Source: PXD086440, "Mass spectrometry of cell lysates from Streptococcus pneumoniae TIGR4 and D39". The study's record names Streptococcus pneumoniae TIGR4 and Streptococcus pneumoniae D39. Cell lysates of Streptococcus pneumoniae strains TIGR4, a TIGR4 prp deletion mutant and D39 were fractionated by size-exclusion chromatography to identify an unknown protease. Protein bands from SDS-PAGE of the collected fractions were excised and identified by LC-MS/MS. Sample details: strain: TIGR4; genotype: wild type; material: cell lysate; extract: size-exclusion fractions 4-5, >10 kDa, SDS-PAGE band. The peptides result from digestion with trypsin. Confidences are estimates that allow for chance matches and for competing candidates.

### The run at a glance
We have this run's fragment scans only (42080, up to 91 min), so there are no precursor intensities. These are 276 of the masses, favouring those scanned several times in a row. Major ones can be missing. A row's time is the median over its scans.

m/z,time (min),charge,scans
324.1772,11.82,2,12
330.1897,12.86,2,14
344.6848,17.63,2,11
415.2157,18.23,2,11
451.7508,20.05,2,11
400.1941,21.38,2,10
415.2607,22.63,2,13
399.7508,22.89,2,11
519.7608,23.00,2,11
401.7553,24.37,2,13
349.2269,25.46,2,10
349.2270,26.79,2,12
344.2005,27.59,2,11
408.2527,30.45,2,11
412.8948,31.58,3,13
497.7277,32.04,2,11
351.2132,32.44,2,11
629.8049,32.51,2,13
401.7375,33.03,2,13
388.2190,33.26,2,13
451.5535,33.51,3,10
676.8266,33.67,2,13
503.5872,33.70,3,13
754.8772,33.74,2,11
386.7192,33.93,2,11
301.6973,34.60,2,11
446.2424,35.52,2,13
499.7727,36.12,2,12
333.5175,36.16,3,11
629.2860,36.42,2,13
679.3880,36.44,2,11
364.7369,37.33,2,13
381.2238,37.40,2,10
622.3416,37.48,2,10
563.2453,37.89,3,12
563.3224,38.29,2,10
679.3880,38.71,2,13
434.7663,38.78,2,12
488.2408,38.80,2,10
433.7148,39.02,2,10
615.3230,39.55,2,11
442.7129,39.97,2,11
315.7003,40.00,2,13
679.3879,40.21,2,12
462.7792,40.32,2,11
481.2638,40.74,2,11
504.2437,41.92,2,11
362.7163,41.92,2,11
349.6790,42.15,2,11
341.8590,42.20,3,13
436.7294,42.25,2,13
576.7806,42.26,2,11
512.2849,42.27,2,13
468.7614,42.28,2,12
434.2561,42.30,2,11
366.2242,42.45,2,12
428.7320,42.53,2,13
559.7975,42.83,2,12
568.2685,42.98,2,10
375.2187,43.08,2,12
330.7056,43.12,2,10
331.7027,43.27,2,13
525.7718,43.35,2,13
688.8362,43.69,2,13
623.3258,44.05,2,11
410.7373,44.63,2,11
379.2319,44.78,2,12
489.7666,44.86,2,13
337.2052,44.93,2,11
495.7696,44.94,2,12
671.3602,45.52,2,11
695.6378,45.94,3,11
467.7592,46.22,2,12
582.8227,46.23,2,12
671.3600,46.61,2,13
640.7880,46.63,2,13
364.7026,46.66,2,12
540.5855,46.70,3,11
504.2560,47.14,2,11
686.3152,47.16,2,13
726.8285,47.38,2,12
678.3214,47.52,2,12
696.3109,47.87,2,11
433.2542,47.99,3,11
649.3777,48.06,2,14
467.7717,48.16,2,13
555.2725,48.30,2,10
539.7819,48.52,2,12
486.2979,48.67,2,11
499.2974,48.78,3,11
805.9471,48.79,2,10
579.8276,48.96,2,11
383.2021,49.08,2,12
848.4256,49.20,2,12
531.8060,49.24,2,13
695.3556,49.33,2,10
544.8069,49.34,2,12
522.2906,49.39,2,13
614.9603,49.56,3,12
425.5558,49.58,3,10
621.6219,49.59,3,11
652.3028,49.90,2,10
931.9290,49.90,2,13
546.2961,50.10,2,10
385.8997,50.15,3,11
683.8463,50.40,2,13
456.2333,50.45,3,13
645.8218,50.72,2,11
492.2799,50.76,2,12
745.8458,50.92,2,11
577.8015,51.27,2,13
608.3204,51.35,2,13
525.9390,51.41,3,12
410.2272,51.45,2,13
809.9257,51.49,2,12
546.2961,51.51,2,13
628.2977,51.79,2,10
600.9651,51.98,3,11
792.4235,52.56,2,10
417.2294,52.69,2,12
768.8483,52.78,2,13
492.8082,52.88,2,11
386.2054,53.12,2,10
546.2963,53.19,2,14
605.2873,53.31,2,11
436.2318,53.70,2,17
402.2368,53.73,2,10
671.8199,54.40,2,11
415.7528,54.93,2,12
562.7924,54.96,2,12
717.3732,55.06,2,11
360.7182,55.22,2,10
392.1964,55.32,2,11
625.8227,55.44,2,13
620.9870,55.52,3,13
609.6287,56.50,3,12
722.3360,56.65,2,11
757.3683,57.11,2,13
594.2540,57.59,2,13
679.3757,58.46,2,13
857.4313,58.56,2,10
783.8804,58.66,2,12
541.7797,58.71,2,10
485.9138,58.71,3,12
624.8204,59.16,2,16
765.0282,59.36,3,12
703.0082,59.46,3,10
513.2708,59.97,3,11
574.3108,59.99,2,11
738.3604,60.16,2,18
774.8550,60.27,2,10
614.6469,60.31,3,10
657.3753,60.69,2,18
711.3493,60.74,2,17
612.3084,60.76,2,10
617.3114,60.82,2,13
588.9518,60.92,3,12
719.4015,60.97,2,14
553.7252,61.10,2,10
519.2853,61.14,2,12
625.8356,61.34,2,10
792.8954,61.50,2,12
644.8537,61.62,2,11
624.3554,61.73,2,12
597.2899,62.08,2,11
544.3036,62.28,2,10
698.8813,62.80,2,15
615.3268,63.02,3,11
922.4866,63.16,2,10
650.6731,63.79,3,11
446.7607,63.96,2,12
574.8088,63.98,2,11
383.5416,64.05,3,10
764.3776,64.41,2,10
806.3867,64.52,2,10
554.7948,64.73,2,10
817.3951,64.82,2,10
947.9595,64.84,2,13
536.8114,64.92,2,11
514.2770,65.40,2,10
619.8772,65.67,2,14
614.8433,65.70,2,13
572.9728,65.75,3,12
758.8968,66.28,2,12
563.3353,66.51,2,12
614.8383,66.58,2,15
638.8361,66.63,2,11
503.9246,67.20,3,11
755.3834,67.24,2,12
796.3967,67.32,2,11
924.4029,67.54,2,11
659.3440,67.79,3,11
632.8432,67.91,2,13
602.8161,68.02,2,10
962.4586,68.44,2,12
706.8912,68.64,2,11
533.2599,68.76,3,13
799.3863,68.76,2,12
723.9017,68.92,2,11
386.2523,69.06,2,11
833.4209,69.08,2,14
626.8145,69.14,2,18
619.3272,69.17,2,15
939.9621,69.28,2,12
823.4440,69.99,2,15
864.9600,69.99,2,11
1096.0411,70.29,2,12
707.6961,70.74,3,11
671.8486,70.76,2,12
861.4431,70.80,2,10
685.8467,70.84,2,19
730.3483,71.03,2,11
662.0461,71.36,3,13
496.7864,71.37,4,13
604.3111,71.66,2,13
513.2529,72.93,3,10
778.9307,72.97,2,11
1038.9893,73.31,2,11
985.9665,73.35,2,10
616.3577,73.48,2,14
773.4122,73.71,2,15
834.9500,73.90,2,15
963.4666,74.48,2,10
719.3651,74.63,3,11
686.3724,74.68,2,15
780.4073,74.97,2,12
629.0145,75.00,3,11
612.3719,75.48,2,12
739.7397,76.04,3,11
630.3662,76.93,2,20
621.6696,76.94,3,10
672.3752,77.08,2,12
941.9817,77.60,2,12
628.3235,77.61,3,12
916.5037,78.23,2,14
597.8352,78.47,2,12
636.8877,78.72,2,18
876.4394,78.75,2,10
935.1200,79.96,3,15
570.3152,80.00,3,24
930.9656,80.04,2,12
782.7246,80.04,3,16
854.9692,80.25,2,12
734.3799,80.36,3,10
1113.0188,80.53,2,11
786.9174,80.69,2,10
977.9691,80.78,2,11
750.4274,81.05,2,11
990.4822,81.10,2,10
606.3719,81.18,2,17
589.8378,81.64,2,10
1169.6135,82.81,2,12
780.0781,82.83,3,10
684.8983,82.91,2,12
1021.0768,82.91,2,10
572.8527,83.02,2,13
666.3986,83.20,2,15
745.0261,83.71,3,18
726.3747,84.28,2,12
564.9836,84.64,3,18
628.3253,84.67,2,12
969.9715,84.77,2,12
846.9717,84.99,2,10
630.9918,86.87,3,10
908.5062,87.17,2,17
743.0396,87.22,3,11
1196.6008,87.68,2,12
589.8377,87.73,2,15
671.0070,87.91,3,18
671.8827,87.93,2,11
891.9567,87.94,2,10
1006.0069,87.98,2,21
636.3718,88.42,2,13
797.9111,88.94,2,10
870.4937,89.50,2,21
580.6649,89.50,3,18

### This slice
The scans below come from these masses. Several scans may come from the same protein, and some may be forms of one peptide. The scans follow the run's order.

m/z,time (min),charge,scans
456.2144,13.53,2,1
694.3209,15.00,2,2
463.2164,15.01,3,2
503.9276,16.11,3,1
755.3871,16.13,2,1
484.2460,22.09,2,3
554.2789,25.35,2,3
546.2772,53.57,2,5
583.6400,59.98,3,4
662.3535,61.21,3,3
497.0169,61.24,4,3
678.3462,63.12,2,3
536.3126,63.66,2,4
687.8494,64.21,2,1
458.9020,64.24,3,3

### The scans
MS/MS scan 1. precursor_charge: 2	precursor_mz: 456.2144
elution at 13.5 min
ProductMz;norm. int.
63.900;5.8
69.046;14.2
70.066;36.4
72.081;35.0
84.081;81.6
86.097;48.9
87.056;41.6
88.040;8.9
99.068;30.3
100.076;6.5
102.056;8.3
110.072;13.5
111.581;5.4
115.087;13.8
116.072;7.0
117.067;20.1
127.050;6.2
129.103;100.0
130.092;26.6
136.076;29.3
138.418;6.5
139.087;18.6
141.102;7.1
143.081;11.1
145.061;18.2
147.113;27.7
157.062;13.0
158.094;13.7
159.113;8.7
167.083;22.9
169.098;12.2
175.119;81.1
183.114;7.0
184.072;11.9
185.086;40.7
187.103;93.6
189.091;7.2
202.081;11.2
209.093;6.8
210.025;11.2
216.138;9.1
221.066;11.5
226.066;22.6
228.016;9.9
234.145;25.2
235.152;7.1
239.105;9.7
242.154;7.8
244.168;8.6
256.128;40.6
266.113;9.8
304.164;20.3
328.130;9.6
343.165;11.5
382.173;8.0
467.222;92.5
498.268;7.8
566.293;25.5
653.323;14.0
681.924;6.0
Potential peptides:
1. GSNSVYER (very high, 99%)
Marked peaks: 72.081 [Imm-V], 87.056 [Imm-N], 102.056 [Imm-E], 117.067 [a(2)], 127.050 [b(2)-H2O], 136.076 [Imm-Y], 145.061 [b(2)], 158.094 [y(1)-NH3], 175.119 [y(1)], 304.164 [y(2)], 328.130 [b(4)-H2O], 467.222 [y(3)], 566.293 [y(4)], 653.323 [y(5)]

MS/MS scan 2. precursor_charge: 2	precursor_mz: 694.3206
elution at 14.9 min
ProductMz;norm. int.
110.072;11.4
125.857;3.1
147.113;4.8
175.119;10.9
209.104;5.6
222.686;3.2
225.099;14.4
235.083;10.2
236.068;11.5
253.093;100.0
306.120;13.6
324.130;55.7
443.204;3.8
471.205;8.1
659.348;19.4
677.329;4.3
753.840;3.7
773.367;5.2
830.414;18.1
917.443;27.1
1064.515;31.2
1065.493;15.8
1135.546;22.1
Potential peptides:
1. DHAFSGNPTATNR (very high, 99%)
Marked peaks: 110.072 [Imm-H], 175.119 [y(1)], 209.104 [internal HA], 225.099 [a(2)], 235.083 [b(2)-H2O], 253.093 [b(2)], 306.120 [b(3)-H2O], 324.130 [b(3)], 443.204 [a(4)], 471.205 [b(4)], 659.348 [y(6)], 830.414 [y(8)], 917.443 [y(9)], 1064.515 [y(10)], 1135.546 [y(11)]

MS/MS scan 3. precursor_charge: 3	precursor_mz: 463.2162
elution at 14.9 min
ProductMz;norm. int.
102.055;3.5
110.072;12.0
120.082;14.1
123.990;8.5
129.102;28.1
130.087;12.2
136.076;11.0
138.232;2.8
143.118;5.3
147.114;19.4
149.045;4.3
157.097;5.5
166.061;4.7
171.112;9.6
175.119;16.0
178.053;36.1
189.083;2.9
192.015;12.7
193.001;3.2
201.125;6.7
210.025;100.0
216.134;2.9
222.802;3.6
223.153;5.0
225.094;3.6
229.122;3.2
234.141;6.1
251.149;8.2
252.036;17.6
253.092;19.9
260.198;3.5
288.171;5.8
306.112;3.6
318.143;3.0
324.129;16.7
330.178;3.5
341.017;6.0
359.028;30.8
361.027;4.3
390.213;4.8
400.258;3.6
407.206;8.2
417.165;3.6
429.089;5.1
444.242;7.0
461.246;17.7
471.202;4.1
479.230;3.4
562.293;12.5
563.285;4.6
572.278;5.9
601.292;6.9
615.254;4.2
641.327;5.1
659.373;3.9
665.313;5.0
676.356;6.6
The same neutral mass as scan 2, at another charge and at about the same time. Shared peaks include scan 2's b(2), b(3), b(4) and y(1).
Potential peptides:
1. DHAFSGNPTATNR (very high, 99%)
Marked peaks: 110.072 [Imm-H], 120.082 [Imm-F], 175.119 [y(1)], 225.094 [a(2)], 253.092 [b(2)], 324.129 [b(3)], 330.178 [y(6)++], 390.213 [y(3)], 461.246 [y(4)], 471.202 [b(4)], 562.293 [y(5)], 615.254 [b(6)], 641.327 [y(6)-H2O]

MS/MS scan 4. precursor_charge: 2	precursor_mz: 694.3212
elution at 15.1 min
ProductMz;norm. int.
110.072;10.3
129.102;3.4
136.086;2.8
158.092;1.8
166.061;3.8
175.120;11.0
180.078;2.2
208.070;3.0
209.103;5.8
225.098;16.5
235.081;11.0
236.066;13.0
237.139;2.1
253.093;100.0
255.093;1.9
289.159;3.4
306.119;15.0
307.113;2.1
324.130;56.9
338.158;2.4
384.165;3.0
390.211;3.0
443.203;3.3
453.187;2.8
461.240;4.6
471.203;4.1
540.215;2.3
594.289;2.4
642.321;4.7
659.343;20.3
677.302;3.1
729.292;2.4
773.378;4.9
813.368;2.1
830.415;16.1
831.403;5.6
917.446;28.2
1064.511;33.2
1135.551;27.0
The same neutral mass as scan 3, in a different charge state and at about the same time. The peaks in common include that scan's b(2), b(3), b(4), y(1), y(3) and y(4).
Potential peptides:
1. DHAFSGNPTATNR (very high, 99%)
Marked peaks: 110.072 [Imm-H], 158.092 [y(1)-NH3], 175.120 [y(1)], 209.103 [internal HA], 225.098 [a(2)], 235.081 [b(2)-H2O], 253.093 [b(2)], 289.159 [y(2)], 306.119 [b(3)-H2O], 324.130 [b(3)], 390.211 [y(3)], 443.203 [a(4)], 453.187 [b(4)-H2O], 461.240 [y(4)], 471.203 [b(4)], 540.215 [b(5)-H2O], 642.321 [y(6)-NH3], 659.343 [y(6)], 729.292 [b(7)], 773.378 [y(7)], 830.415 [y(8)], 917.446 [y(9)], 1064.511 [y(10)], 1135.551 [y(11)]

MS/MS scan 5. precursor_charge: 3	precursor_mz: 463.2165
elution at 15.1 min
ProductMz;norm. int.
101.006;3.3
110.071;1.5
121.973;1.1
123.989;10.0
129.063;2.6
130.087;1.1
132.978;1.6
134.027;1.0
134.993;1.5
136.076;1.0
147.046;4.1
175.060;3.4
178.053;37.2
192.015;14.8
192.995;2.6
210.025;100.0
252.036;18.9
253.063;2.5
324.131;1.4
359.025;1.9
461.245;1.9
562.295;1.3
The same precursor as scan 3 and at about the same time. Shared peaks include that scan's b(3), y(4) and y(5).
Potential peptides:
1. DHAFSGNPTATNR (high, 90%)
Marked peaks: 110.071 [Imm-H], 324.131 [b(3)], 461.245 [y(4)], 562.295 [y(5)]

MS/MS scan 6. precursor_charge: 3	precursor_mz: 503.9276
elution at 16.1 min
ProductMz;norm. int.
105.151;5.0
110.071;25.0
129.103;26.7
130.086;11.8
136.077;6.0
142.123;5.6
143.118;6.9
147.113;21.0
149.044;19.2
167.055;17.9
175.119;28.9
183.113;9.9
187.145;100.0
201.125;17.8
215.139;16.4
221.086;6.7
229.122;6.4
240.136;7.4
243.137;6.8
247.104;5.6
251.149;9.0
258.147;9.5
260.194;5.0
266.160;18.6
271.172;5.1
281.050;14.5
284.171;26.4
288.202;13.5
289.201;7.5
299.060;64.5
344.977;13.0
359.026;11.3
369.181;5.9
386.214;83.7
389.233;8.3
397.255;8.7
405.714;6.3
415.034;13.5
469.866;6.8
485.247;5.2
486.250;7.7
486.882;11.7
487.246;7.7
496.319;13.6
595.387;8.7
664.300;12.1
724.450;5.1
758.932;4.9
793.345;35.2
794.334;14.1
Potential peptides:
1. LDNNSNQEVVIHK (very high, 99%)
Marked peaks: 110.071 [Imm-H], 129.103 [y(1)-H2O], 130.086 [y(1)-NH3], 147.113 [y(1)], 201.125 [a(2)], 229.122 [b(2)], 266.160 [y(2)-H2O], 284.171 [y(2)], 397.255 [y(3)], 496.319 [y(4)], 595.387 [y(5)]

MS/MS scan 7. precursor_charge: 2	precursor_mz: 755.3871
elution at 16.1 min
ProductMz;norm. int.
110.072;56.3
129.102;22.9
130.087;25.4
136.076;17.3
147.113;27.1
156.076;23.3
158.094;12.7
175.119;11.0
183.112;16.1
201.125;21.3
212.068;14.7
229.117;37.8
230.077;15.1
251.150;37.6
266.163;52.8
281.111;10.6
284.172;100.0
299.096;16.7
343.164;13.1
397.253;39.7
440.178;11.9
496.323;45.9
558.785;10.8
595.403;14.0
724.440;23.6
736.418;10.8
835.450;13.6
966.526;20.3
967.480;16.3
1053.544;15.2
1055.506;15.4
Same neutral mass as scan 6, at another charge and at about the same time. The peaks in common include that scan's b(2), y(1), y(2), y(3) and y(4).
Potential peptides:
1. LDNNSNQEVVIHK (very high, 99%)
Marked peaks: 110.072 [Imm-H], 129.102 [y(1)-H2O], 130.087 [y(1)-NH3], 147.113 [y(1)], 201.125 [a(2)], 229.117 [b(2)], 230.077 [internal DN], 251.150 [internal IH], 266.163 [y(2)-H2O], 284.172 [y(2)], 343.164 [b(3)], 397.253 [y(3)], 440.178 [b(4)-NH3], 496.323 [y(4)], 595.403 [y(5)], 724.440 [y(6)], 966.526 [y(8)]

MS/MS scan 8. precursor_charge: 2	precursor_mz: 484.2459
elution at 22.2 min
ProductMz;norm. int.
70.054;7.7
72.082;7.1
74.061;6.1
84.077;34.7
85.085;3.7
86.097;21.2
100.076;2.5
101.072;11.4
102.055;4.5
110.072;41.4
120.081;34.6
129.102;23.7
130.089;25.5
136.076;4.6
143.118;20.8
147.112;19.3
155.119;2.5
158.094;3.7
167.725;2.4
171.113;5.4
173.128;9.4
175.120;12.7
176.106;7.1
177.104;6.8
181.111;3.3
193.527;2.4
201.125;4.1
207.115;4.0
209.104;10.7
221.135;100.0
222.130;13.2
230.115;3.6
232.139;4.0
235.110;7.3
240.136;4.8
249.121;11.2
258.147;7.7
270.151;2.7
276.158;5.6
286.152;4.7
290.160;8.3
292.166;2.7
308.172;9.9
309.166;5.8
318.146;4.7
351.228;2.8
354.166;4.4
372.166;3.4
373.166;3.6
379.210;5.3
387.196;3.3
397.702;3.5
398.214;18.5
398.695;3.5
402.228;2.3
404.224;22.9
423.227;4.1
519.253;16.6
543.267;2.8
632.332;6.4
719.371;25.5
Potential peptides:
1. TFSLDTQR (very high, 99%)
Marked peaks: 74.061 [a(1)], 86.097 [Imm-L/I], 101.072 [Imm-Q], 120.081 [Imm-F], 158.094 [y(1)-NH3], 175.120 [y(1)], 249.121 [b(2)], 286.152 [y(2)-NH3], 318.146 [b(3)-H2O], 387.196 [y(3)-NH3], 404.224 [y(3)], 519.253 [y(4)], 632.332 [y(5)], 719.371 [y(6)]

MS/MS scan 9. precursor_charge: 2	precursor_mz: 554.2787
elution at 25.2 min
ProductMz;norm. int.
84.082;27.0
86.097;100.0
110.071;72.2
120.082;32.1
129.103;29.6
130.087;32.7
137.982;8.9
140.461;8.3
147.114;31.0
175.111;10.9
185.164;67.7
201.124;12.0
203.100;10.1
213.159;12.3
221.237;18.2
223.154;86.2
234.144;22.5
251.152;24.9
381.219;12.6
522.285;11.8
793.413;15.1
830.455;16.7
Potential peptides:
1. HIM(ox)LSEFSK (very high, 98%)
Marked peaks: 84.082 [Imm-K-NH3], 86.097 [Imm-L/I], 110.071 [Imm-H], 120.082 [Imm-F], 129.103 [y(1)-H2O], 130.087 [y(1)-NH3], 147.114 [y(1)], 201.124 [internal LS], 223.154 [a(2)], 234.144 [y(2)], 251.152 [b(2)], 381.219 [y(3)], 793.413 [y(7)-CH4SO]

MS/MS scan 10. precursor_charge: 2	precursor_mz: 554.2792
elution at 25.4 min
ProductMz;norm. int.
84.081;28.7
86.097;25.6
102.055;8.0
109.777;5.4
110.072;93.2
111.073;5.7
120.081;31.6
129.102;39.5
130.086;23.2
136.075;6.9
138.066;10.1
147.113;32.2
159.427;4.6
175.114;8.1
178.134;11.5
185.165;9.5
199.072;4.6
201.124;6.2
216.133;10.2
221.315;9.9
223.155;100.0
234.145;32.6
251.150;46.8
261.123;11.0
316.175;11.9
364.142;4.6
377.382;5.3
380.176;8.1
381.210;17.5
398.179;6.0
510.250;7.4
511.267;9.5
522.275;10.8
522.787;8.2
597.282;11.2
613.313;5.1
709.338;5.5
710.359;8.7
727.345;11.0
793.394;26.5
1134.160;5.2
The same precursor as scan 9 and at about the same time. The peaks in common include scan 9's b(2), y(1), y(2) and y(3).
Potential peptides:
1. HIM(ox)LSEFSK (very high, 99%)
Marked peaks: 84.081 [Imm-K-NH3], 86.097 [Imm-L/I], 102.055 [Imm-E], 110.072 [Imm-H], 111.073 [Imm-H iso1], 120.081 [Imm-F], 129.102 [y(1)-H2O], 130.086 [y(1)-NH3], 147.113 [y(1)], 201.124 [internal LS], 216.133 [y(2)-H2O], 223.155 [a(2)], 234.145 [y(2)], 251.150 [b(2)], 261.123 [internal IM(ox)], 380.176 [b(3)-H2O], 381.210 [y(3)], 398.179 [b(3)], 510.250 [y(4)], 511.267 [b(4)], 522.275 [prec-CH4SO++], 597.282 [y(5)], 709.338 [b(6)-H2O], 710.359 [y(6)], 727.345 [b(6)]

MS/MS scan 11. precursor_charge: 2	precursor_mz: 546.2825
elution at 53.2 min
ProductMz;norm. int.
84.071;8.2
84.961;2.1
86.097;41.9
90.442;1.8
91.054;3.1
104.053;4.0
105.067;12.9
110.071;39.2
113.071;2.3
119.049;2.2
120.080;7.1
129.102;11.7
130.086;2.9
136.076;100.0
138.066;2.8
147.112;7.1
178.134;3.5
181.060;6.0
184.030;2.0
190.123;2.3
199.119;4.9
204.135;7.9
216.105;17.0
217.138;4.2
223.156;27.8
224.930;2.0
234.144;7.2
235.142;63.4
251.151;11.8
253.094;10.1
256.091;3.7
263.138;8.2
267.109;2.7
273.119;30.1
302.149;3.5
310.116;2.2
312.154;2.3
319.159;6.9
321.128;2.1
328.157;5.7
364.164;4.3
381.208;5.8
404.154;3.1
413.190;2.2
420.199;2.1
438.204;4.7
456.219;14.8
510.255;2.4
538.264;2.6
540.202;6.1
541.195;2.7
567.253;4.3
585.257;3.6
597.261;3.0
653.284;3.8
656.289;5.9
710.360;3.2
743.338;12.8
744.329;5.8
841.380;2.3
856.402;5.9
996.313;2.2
Compared with scan 9, the neutral mass is about 15.99 Da lighter. Recurring here: scan 9's b(2), y(1), y(2) and y(3).
Potential peptides:
1. HIMLSEFSK (very high, 99%)
Marked peaks: 86.097 [Imm-L/I], 104.053 [Imm-M], 110.071 [Imm-H], 120.080 [Imm-F], 129.102 [y(1)-H2O], 130.086 [y(1)-NH3], 147.112 [y(1)], 223.156 [a(2)], 234.144 [y(2)], 251.151 [b(2)], 381.208 [y(3)], 510.255 [y(4)], 710.360 [y(6)]

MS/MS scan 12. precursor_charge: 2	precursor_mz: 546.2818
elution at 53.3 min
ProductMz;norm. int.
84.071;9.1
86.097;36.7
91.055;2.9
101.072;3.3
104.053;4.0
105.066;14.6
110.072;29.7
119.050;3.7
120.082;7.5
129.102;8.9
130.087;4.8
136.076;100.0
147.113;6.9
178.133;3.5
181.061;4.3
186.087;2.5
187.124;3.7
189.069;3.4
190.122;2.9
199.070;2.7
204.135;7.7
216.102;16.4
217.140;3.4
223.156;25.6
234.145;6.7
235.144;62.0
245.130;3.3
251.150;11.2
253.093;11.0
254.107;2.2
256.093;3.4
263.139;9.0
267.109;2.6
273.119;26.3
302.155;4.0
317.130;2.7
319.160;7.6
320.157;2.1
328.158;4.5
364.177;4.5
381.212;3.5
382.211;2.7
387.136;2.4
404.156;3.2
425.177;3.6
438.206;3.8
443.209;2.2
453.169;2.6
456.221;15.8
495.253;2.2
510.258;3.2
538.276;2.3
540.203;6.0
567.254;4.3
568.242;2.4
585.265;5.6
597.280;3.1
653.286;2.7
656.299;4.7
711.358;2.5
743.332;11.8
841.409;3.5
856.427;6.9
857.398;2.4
The same precursor as scan 11 and at about the same time. The peaks in common include scan 11's b(2), y(1), y(2), y(3) and y(4).
Potential peptides:
1. HIMLSEFSK (very high, 99%)
Marked peaks: 86.097 [Imm-L/I], 104.053 [Imm-M], 110.072 [Imm-H], 120.082 [Imm-F], 129.102 [y(1)-H2O], 130.087 [y(1)-NH3], 147.113 [y(1)], 223.156 [a(2)], 234.145 [y(2)], 251.150 [b(2)], 364.177 [b(3)-H2O], 381.212 [y(3)], 510.258 [y(4)], 597.280 [y(5)], 711.358 [b(6)], 841.409 [y(7)]
Probably co-isolated: YVSQGMILSAEHDGK, charge 3, m/z 545.60; its peaks: 204.135 [y(2)], 263.139 [b(2)], 319.160 [y(3)], 456.221 [y(4)], 585.265 [y(5)], 656.299 [y(6)], 743.332 [y(7)]

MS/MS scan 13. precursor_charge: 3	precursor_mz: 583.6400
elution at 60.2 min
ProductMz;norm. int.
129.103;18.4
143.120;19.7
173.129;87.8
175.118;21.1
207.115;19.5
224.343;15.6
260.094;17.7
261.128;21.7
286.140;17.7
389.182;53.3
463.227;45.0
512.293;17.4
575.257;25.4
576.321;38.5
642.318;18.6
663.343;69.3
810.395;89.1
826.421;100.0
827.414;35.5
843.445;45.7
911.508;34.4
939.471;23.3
Potential peptides:
1. RQQVEQGIFSISSNR (very high, 99%)
Marked peaks: 175.118 [y(1)], 207.115 [b(3)++], 463.227 [y(4)], 512.293 [b(4)], 576.321 [y(5)], 663.343 [y(6)], 810.395 [y(7)], 826.421 [b(7)]

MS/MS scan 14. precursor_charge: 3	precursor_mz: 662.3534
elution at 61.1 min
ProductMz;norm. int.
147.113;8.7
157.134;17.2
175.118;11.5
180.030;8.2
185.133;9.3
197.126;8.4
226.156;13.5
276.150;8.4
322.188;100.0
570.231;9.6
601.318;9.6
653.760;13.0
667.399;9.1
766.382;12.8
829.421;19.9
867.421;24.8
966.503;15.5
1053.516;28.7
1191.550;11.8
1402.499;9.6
Potential peptides:
1. KPTIQVQHSVTEVTDFR (high, 90%)
Marked peaks: 175.118 [y(1)], 226.156 [b(2)], 322.188 [y(2)], 766.382 [y(6)], 867.421 [y(7)], 966.503 [y(8)], 1053.516 [y(9)]

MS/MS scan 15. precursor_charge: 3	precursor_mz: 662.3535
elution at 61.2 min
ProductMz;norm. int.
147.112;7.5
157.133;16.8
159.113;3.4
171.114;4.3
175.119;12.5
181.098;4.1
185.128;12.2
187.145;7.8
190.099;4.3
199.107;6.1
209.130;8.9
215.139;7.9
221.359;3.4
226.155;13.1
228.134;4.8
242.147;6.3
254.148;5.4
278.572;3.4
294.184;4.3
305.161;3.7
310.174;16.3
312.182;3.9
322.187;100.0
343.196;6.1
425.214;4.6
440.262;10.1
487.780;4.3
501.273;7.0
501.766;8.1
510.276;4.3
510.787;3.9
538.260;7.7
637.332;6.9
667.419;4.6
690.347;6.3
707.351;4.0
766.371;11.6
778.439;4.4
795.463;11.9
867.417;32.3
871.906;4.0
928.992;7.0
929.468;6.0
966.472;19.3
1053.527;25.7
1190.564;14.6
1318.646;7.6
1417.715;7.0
Same precursor as scan 14 and at about the same time. The peaks in common include that scan's b(2), y(1), y(2), y(6), y(7) and y(9).
Potential peptides:
1. KPTIQVQHSVTEVTDFR (very high, 99%)
Marked peaks: 171.114 [internal PT-CO], 175.119 [y(1)], 181.098 [internal PT-H2O], 187.145 [internal TI-CO], 199.107 [internal PT], 209.130 [b(2)-NH3], 215.139 [internal TI], 226.155 [b(2)], 228.134 [internal QV], 305.161 [y(2)-NH3], 310.174 [b(3)-NH3], 322.187 [y(2)], 343.196 [internal TIQ], 425.214 [y(7)-H2O++], 501.273 [b(9)-H2O++], 501.766 [b(9)-NH3++], 510.276 [b(9)++], 538.260 [y(4)], 637.332 [y(5)], 667.419 [b(6)], 766.371 [y(6)], 778.439 [b(7)-NH3], 795.463 [b(7)], 867.417 [y(7)], 928.992 [y(16)++], 966.472 [y(8)], 1053.527 [y(9)], 1190.564 [y(10)], 1318.646 [y(11)], 1417.715 [y(12)]

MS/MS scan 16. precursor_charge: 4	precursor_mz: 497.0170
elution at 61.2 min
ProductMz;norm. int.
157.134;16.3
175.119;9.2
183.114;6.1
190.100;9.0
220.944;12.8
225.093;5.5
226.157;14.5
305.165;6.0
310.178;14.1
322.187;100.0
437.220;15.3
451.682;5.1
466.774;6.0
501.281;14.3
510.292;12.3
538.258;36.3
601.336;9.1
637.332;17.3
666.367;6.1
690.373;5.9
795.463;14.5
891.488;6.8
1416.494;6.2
The same neutral mass as scan 15, at another charge and at about the same time. The peaks in common include scan 15's b(2), b(7), y(1), y(2), y(4) and y(5).
Potential peptides:
1. KPTIQVQHSVTEVTDFR (very high, 99%)
Marked peaks: 175.119 [y(1)], 226.157 [b(2)], 305.165 [y(2)-NH3], 310.178 [b(3)-NH3], 322.187 [y(2)], 437.220 [y(3)], 466.774 [b(8)++], 501.281 [b(9)-H2O++], 510.292 [b(9)++], 538.258 [y(4)], 601.336 [b(11)-H2O++], 637.332 [y(5)], 795.463 [b(7)]

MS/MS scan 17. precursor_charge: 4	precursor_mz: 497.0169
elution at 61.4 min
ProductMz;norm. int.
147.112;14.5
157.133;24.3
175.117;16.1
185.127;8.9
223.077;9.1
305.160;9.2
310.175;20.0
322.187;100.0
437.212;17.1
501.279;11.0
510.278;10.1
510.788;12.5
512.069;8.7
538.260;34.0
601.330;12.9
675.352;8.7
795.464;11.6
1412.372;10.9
The same neutral mass as scan 15, at another charge and at about the same time. The peaks in common include that scan's b(7), b(9)++, y(1), y(2) and y(4).
Potential peptides:
1. KPTIQVQHSVTEVTDFR (high, 90%)
Marked peaks: 175.117 [y(1)], 305.160 [y(2)-NH3], 310.175 [b(3)-NH3], 322.187 [y(2)], 437.212 [y(3)], 501.279 [b(9)-H2O++], 510.278 [b(9)++], 538.260 [y(4)], 601.330 [b(11)-H2O++], 795.464 [b(7)]

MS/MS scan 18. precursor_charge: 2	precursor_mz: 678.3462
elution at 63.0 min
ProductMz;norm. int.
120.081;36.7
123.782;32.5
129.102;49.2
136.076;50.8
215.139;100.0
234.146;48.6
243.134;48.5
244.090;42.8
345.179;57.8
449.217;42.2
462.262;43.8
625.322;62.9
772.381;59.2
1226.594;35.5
Potential peptides:
1. IENNLFYVESK (very high, 99%)
Marked peaks: 120.081 [Imm-F], 129.102 [y(1)-H2O], 136.076 [Imm-Y], 215.139 [a(2)], 234.146 [y(2)], 243.134 [b(2)], 345.179 [y(3)-H2O], 462.262 [y(4)], 625.322 [y(5)], 772.381 [y(6)]

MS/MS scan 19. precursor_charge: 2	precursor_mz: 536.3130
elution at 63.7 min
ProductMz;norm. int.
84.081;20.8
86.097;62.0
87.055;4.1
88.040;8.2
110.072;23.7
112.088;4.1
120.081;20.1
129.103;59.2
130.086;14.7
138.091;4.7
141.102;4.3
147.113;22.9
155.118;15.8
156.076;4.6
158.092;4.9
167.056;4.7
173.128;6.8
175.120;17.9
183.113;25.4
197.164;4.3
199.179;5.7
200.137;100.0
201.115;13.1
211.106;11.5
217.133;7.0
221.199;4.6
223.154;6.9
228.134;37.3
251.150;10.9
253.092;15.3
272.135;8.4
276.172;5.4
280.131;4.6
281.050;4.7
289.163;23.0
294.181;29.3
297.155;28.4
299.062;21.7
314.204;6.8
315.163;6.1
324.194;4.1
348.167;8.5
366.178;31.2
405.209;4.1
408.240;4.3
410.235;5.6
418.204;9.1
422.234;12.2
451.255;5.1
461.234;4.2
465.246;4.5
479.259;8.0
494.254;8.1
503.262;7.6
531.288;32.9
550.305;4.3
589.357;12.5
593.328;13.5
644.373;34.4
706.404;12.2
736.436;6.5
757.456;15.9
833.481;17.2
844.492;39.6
Potential peptides:
1. NLSLIIENR (very high, 99%)
Marked peaks: 86.097 [Imm-L/I], 87.055 [a(1)], 112.088 [Imm-R-NH3], 158.092 [y(1)-NH3], 175.120 [y(1)], 200.137 [a(2)], 211.106 [b(2)-NH3], 228.134 [b(2)], 272.135 [y(2)-NH3], 289.163 [y(2)], 297.155 [b(3)-H2O], 315.163 [b(3)], 410.235 [b(4)-H2O], 418.204 [y(3)], 531.288 [y(4)], 644.373 [y(5)], 757.456 [y(6)], 844.492 [y(7)]

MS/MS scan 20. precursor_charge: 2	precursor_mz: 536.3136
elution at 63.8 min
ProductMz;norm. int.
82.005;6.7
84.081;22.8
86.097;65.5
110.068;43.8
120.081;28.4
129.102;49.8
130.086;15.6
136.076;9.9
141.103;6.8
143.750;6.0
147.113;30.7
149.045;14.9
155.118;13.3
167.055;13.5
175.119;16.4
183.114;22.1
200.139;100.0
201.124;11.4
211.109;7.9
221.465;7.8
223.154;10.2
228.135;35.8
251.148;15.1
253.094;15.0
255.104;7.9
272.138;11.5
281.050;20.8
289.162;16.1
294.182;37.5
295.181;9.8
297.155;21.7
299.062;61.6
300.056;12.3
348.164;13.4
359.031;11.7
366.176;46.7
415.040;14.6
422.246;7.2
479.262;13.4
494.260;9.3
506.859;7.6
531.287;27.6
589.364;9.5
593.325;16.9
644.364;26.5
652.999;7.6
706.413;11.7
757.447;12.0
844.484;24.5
The same precursor as scan 19 and at about the same time. Shared peaks include scan 19's b(2), y(1), y(2), y(4), y(5), y(6) and y(7).
Potential peptides:
1. NLSLIIENR (very high, 99%)
Marked peaks: 86.097 [Imm-L/I], 175.119 [y(1)], 200.139 [a(2)], 211.109 [b(2)-NH3], 228.135 [b(2)], 272.138 [y(2)-NH3], 289.162 [y(2)], 297.155 [b(3)-H2O], 531.287 [y(4)], 644.364 [y(5)], 757.447 [y(6)], 844.484 [y(7)]

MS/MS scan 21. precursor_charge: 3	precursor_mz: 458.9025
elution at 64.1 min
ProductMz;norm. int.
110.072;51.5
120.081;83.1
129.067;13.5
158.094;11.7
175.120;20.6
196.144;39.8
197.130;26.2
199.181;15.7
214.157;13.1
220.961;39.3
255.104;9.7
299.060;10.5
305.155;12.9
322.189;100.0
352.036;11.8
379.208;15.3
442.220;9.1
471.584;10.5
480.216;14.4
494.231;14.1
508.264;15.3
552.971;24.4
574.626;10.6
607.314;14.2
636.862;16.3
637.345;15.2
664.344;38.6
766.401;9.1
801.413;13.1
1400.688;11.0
Potential peptides:
1. QIFGQHGLGDFR (very high, 99%)
Marked peaks: 110.072 [Imm-H], 120.081 [Imm-F], 158.094 [y(1)-NH3], 175.120 [y(1)], 214.157 [a(2)], 322.189 [y(2)], 494.231 [y(4)], 607.314 [y(5)], 664.344 [y(6)], 801.413 [y(7)]

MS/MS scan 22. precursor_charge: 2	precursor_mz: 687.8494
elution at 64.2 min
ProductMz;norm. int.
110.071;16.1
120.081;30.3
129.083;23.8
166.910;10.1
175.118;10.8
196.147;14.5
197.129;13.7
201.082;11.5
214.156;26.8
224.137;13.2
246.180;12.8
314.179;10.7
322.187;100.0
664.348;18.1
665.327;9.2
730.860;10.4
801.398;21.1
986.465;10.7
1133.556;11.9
The same neutral mass as scan 21, in a different charge state and at about the same time. The peaks in common include scan 21's y(1), y(2), y(6) and y(7).
Potential peptides:
1. QIFGQHGLGDFR (very high, 99%)
Marked peaks: 110.071 [Imm-H], 120.081 [Imm-F], 175.118 [y(1)], 214.156 [a(2)], 224.137 [b(2)-H2O], 322.187 [y(2)], 664.348 [y(6)], 801.398 [y(7)], 986.465 [y(9)], 1133.556 [y(10)]

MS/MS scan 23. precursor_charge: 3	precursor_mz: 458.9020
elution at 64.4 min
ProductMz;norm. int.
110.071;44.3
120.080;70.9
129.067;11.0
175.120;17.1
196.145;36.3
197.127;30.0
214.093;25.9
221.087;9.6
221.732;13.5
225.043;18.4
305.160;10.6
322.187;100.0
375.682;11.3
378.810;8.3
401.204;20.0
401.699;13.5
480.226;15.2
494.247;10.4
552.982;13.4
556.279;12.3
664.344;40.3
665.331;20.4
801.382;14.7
The same neutral mass as scan 22, in a different charge state and at about the same time. The peaks in common include that scan's y(1), y(2) and y(6).
Potential peptides:
1. QIFGQHGLGDFR (high, 90%)
Marked peaks: 110.071 [Imm-H], 120.080 [Imm-F], 175.120 [y(1)], 305.160 [y(2)-NH3], 322.187 [y(2)], 375.682 [b(7)-H2O++], 401.204 [y(7)++], 556.279 [b(5)-H2O], 664.344 [y(6)]

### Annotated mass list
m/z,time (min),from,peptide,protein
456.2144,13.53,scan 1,GSNSVYER,agaN
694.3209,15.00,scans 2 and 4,DHAFSGNPTATNR,agaN
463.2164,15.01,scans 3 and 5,DHAFSGNPTATNR,agaN
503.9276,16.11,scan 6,LDNNSNQEVVIHK,agaN
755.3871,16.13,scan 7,LDNNSNQEVVIHK,agaN
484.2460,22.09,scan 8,TFSLDTQR,agaN
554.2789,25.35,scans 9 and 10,HIM(ox)LSEFSK,a variant or close relative of agaN
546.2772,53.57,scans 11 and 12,HIMLSEFSK,a variant or close relative of agaN
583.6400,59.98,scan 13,RQQVEQGIFSISSNR,agaN
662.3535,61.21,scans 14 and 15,KPTIQVQHSVTEVTDFR,agaN
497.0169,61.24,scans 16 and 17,KPTIQVQHSVTEVTDFR,agaN
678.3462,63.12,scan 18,IENNLFYVESK,agaN
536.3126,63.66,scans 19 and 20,NLSLIIENR,agaN
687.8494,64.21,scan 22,QIFGQHGLGDFR,agaN
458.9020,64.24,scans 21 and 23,QIFGQHGLGDFR,agaN

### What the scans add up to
- Scans 1, 2, 3, 4, 5, 6, 7, 8, 9, 10, 11, 12, 13, 14, 15, 16, 17, 18, 19, 20, 21, 22 and 23: 10 peptides of alpha-galactosidase (agaN, A0A0U0PRI9) or of its close relatives.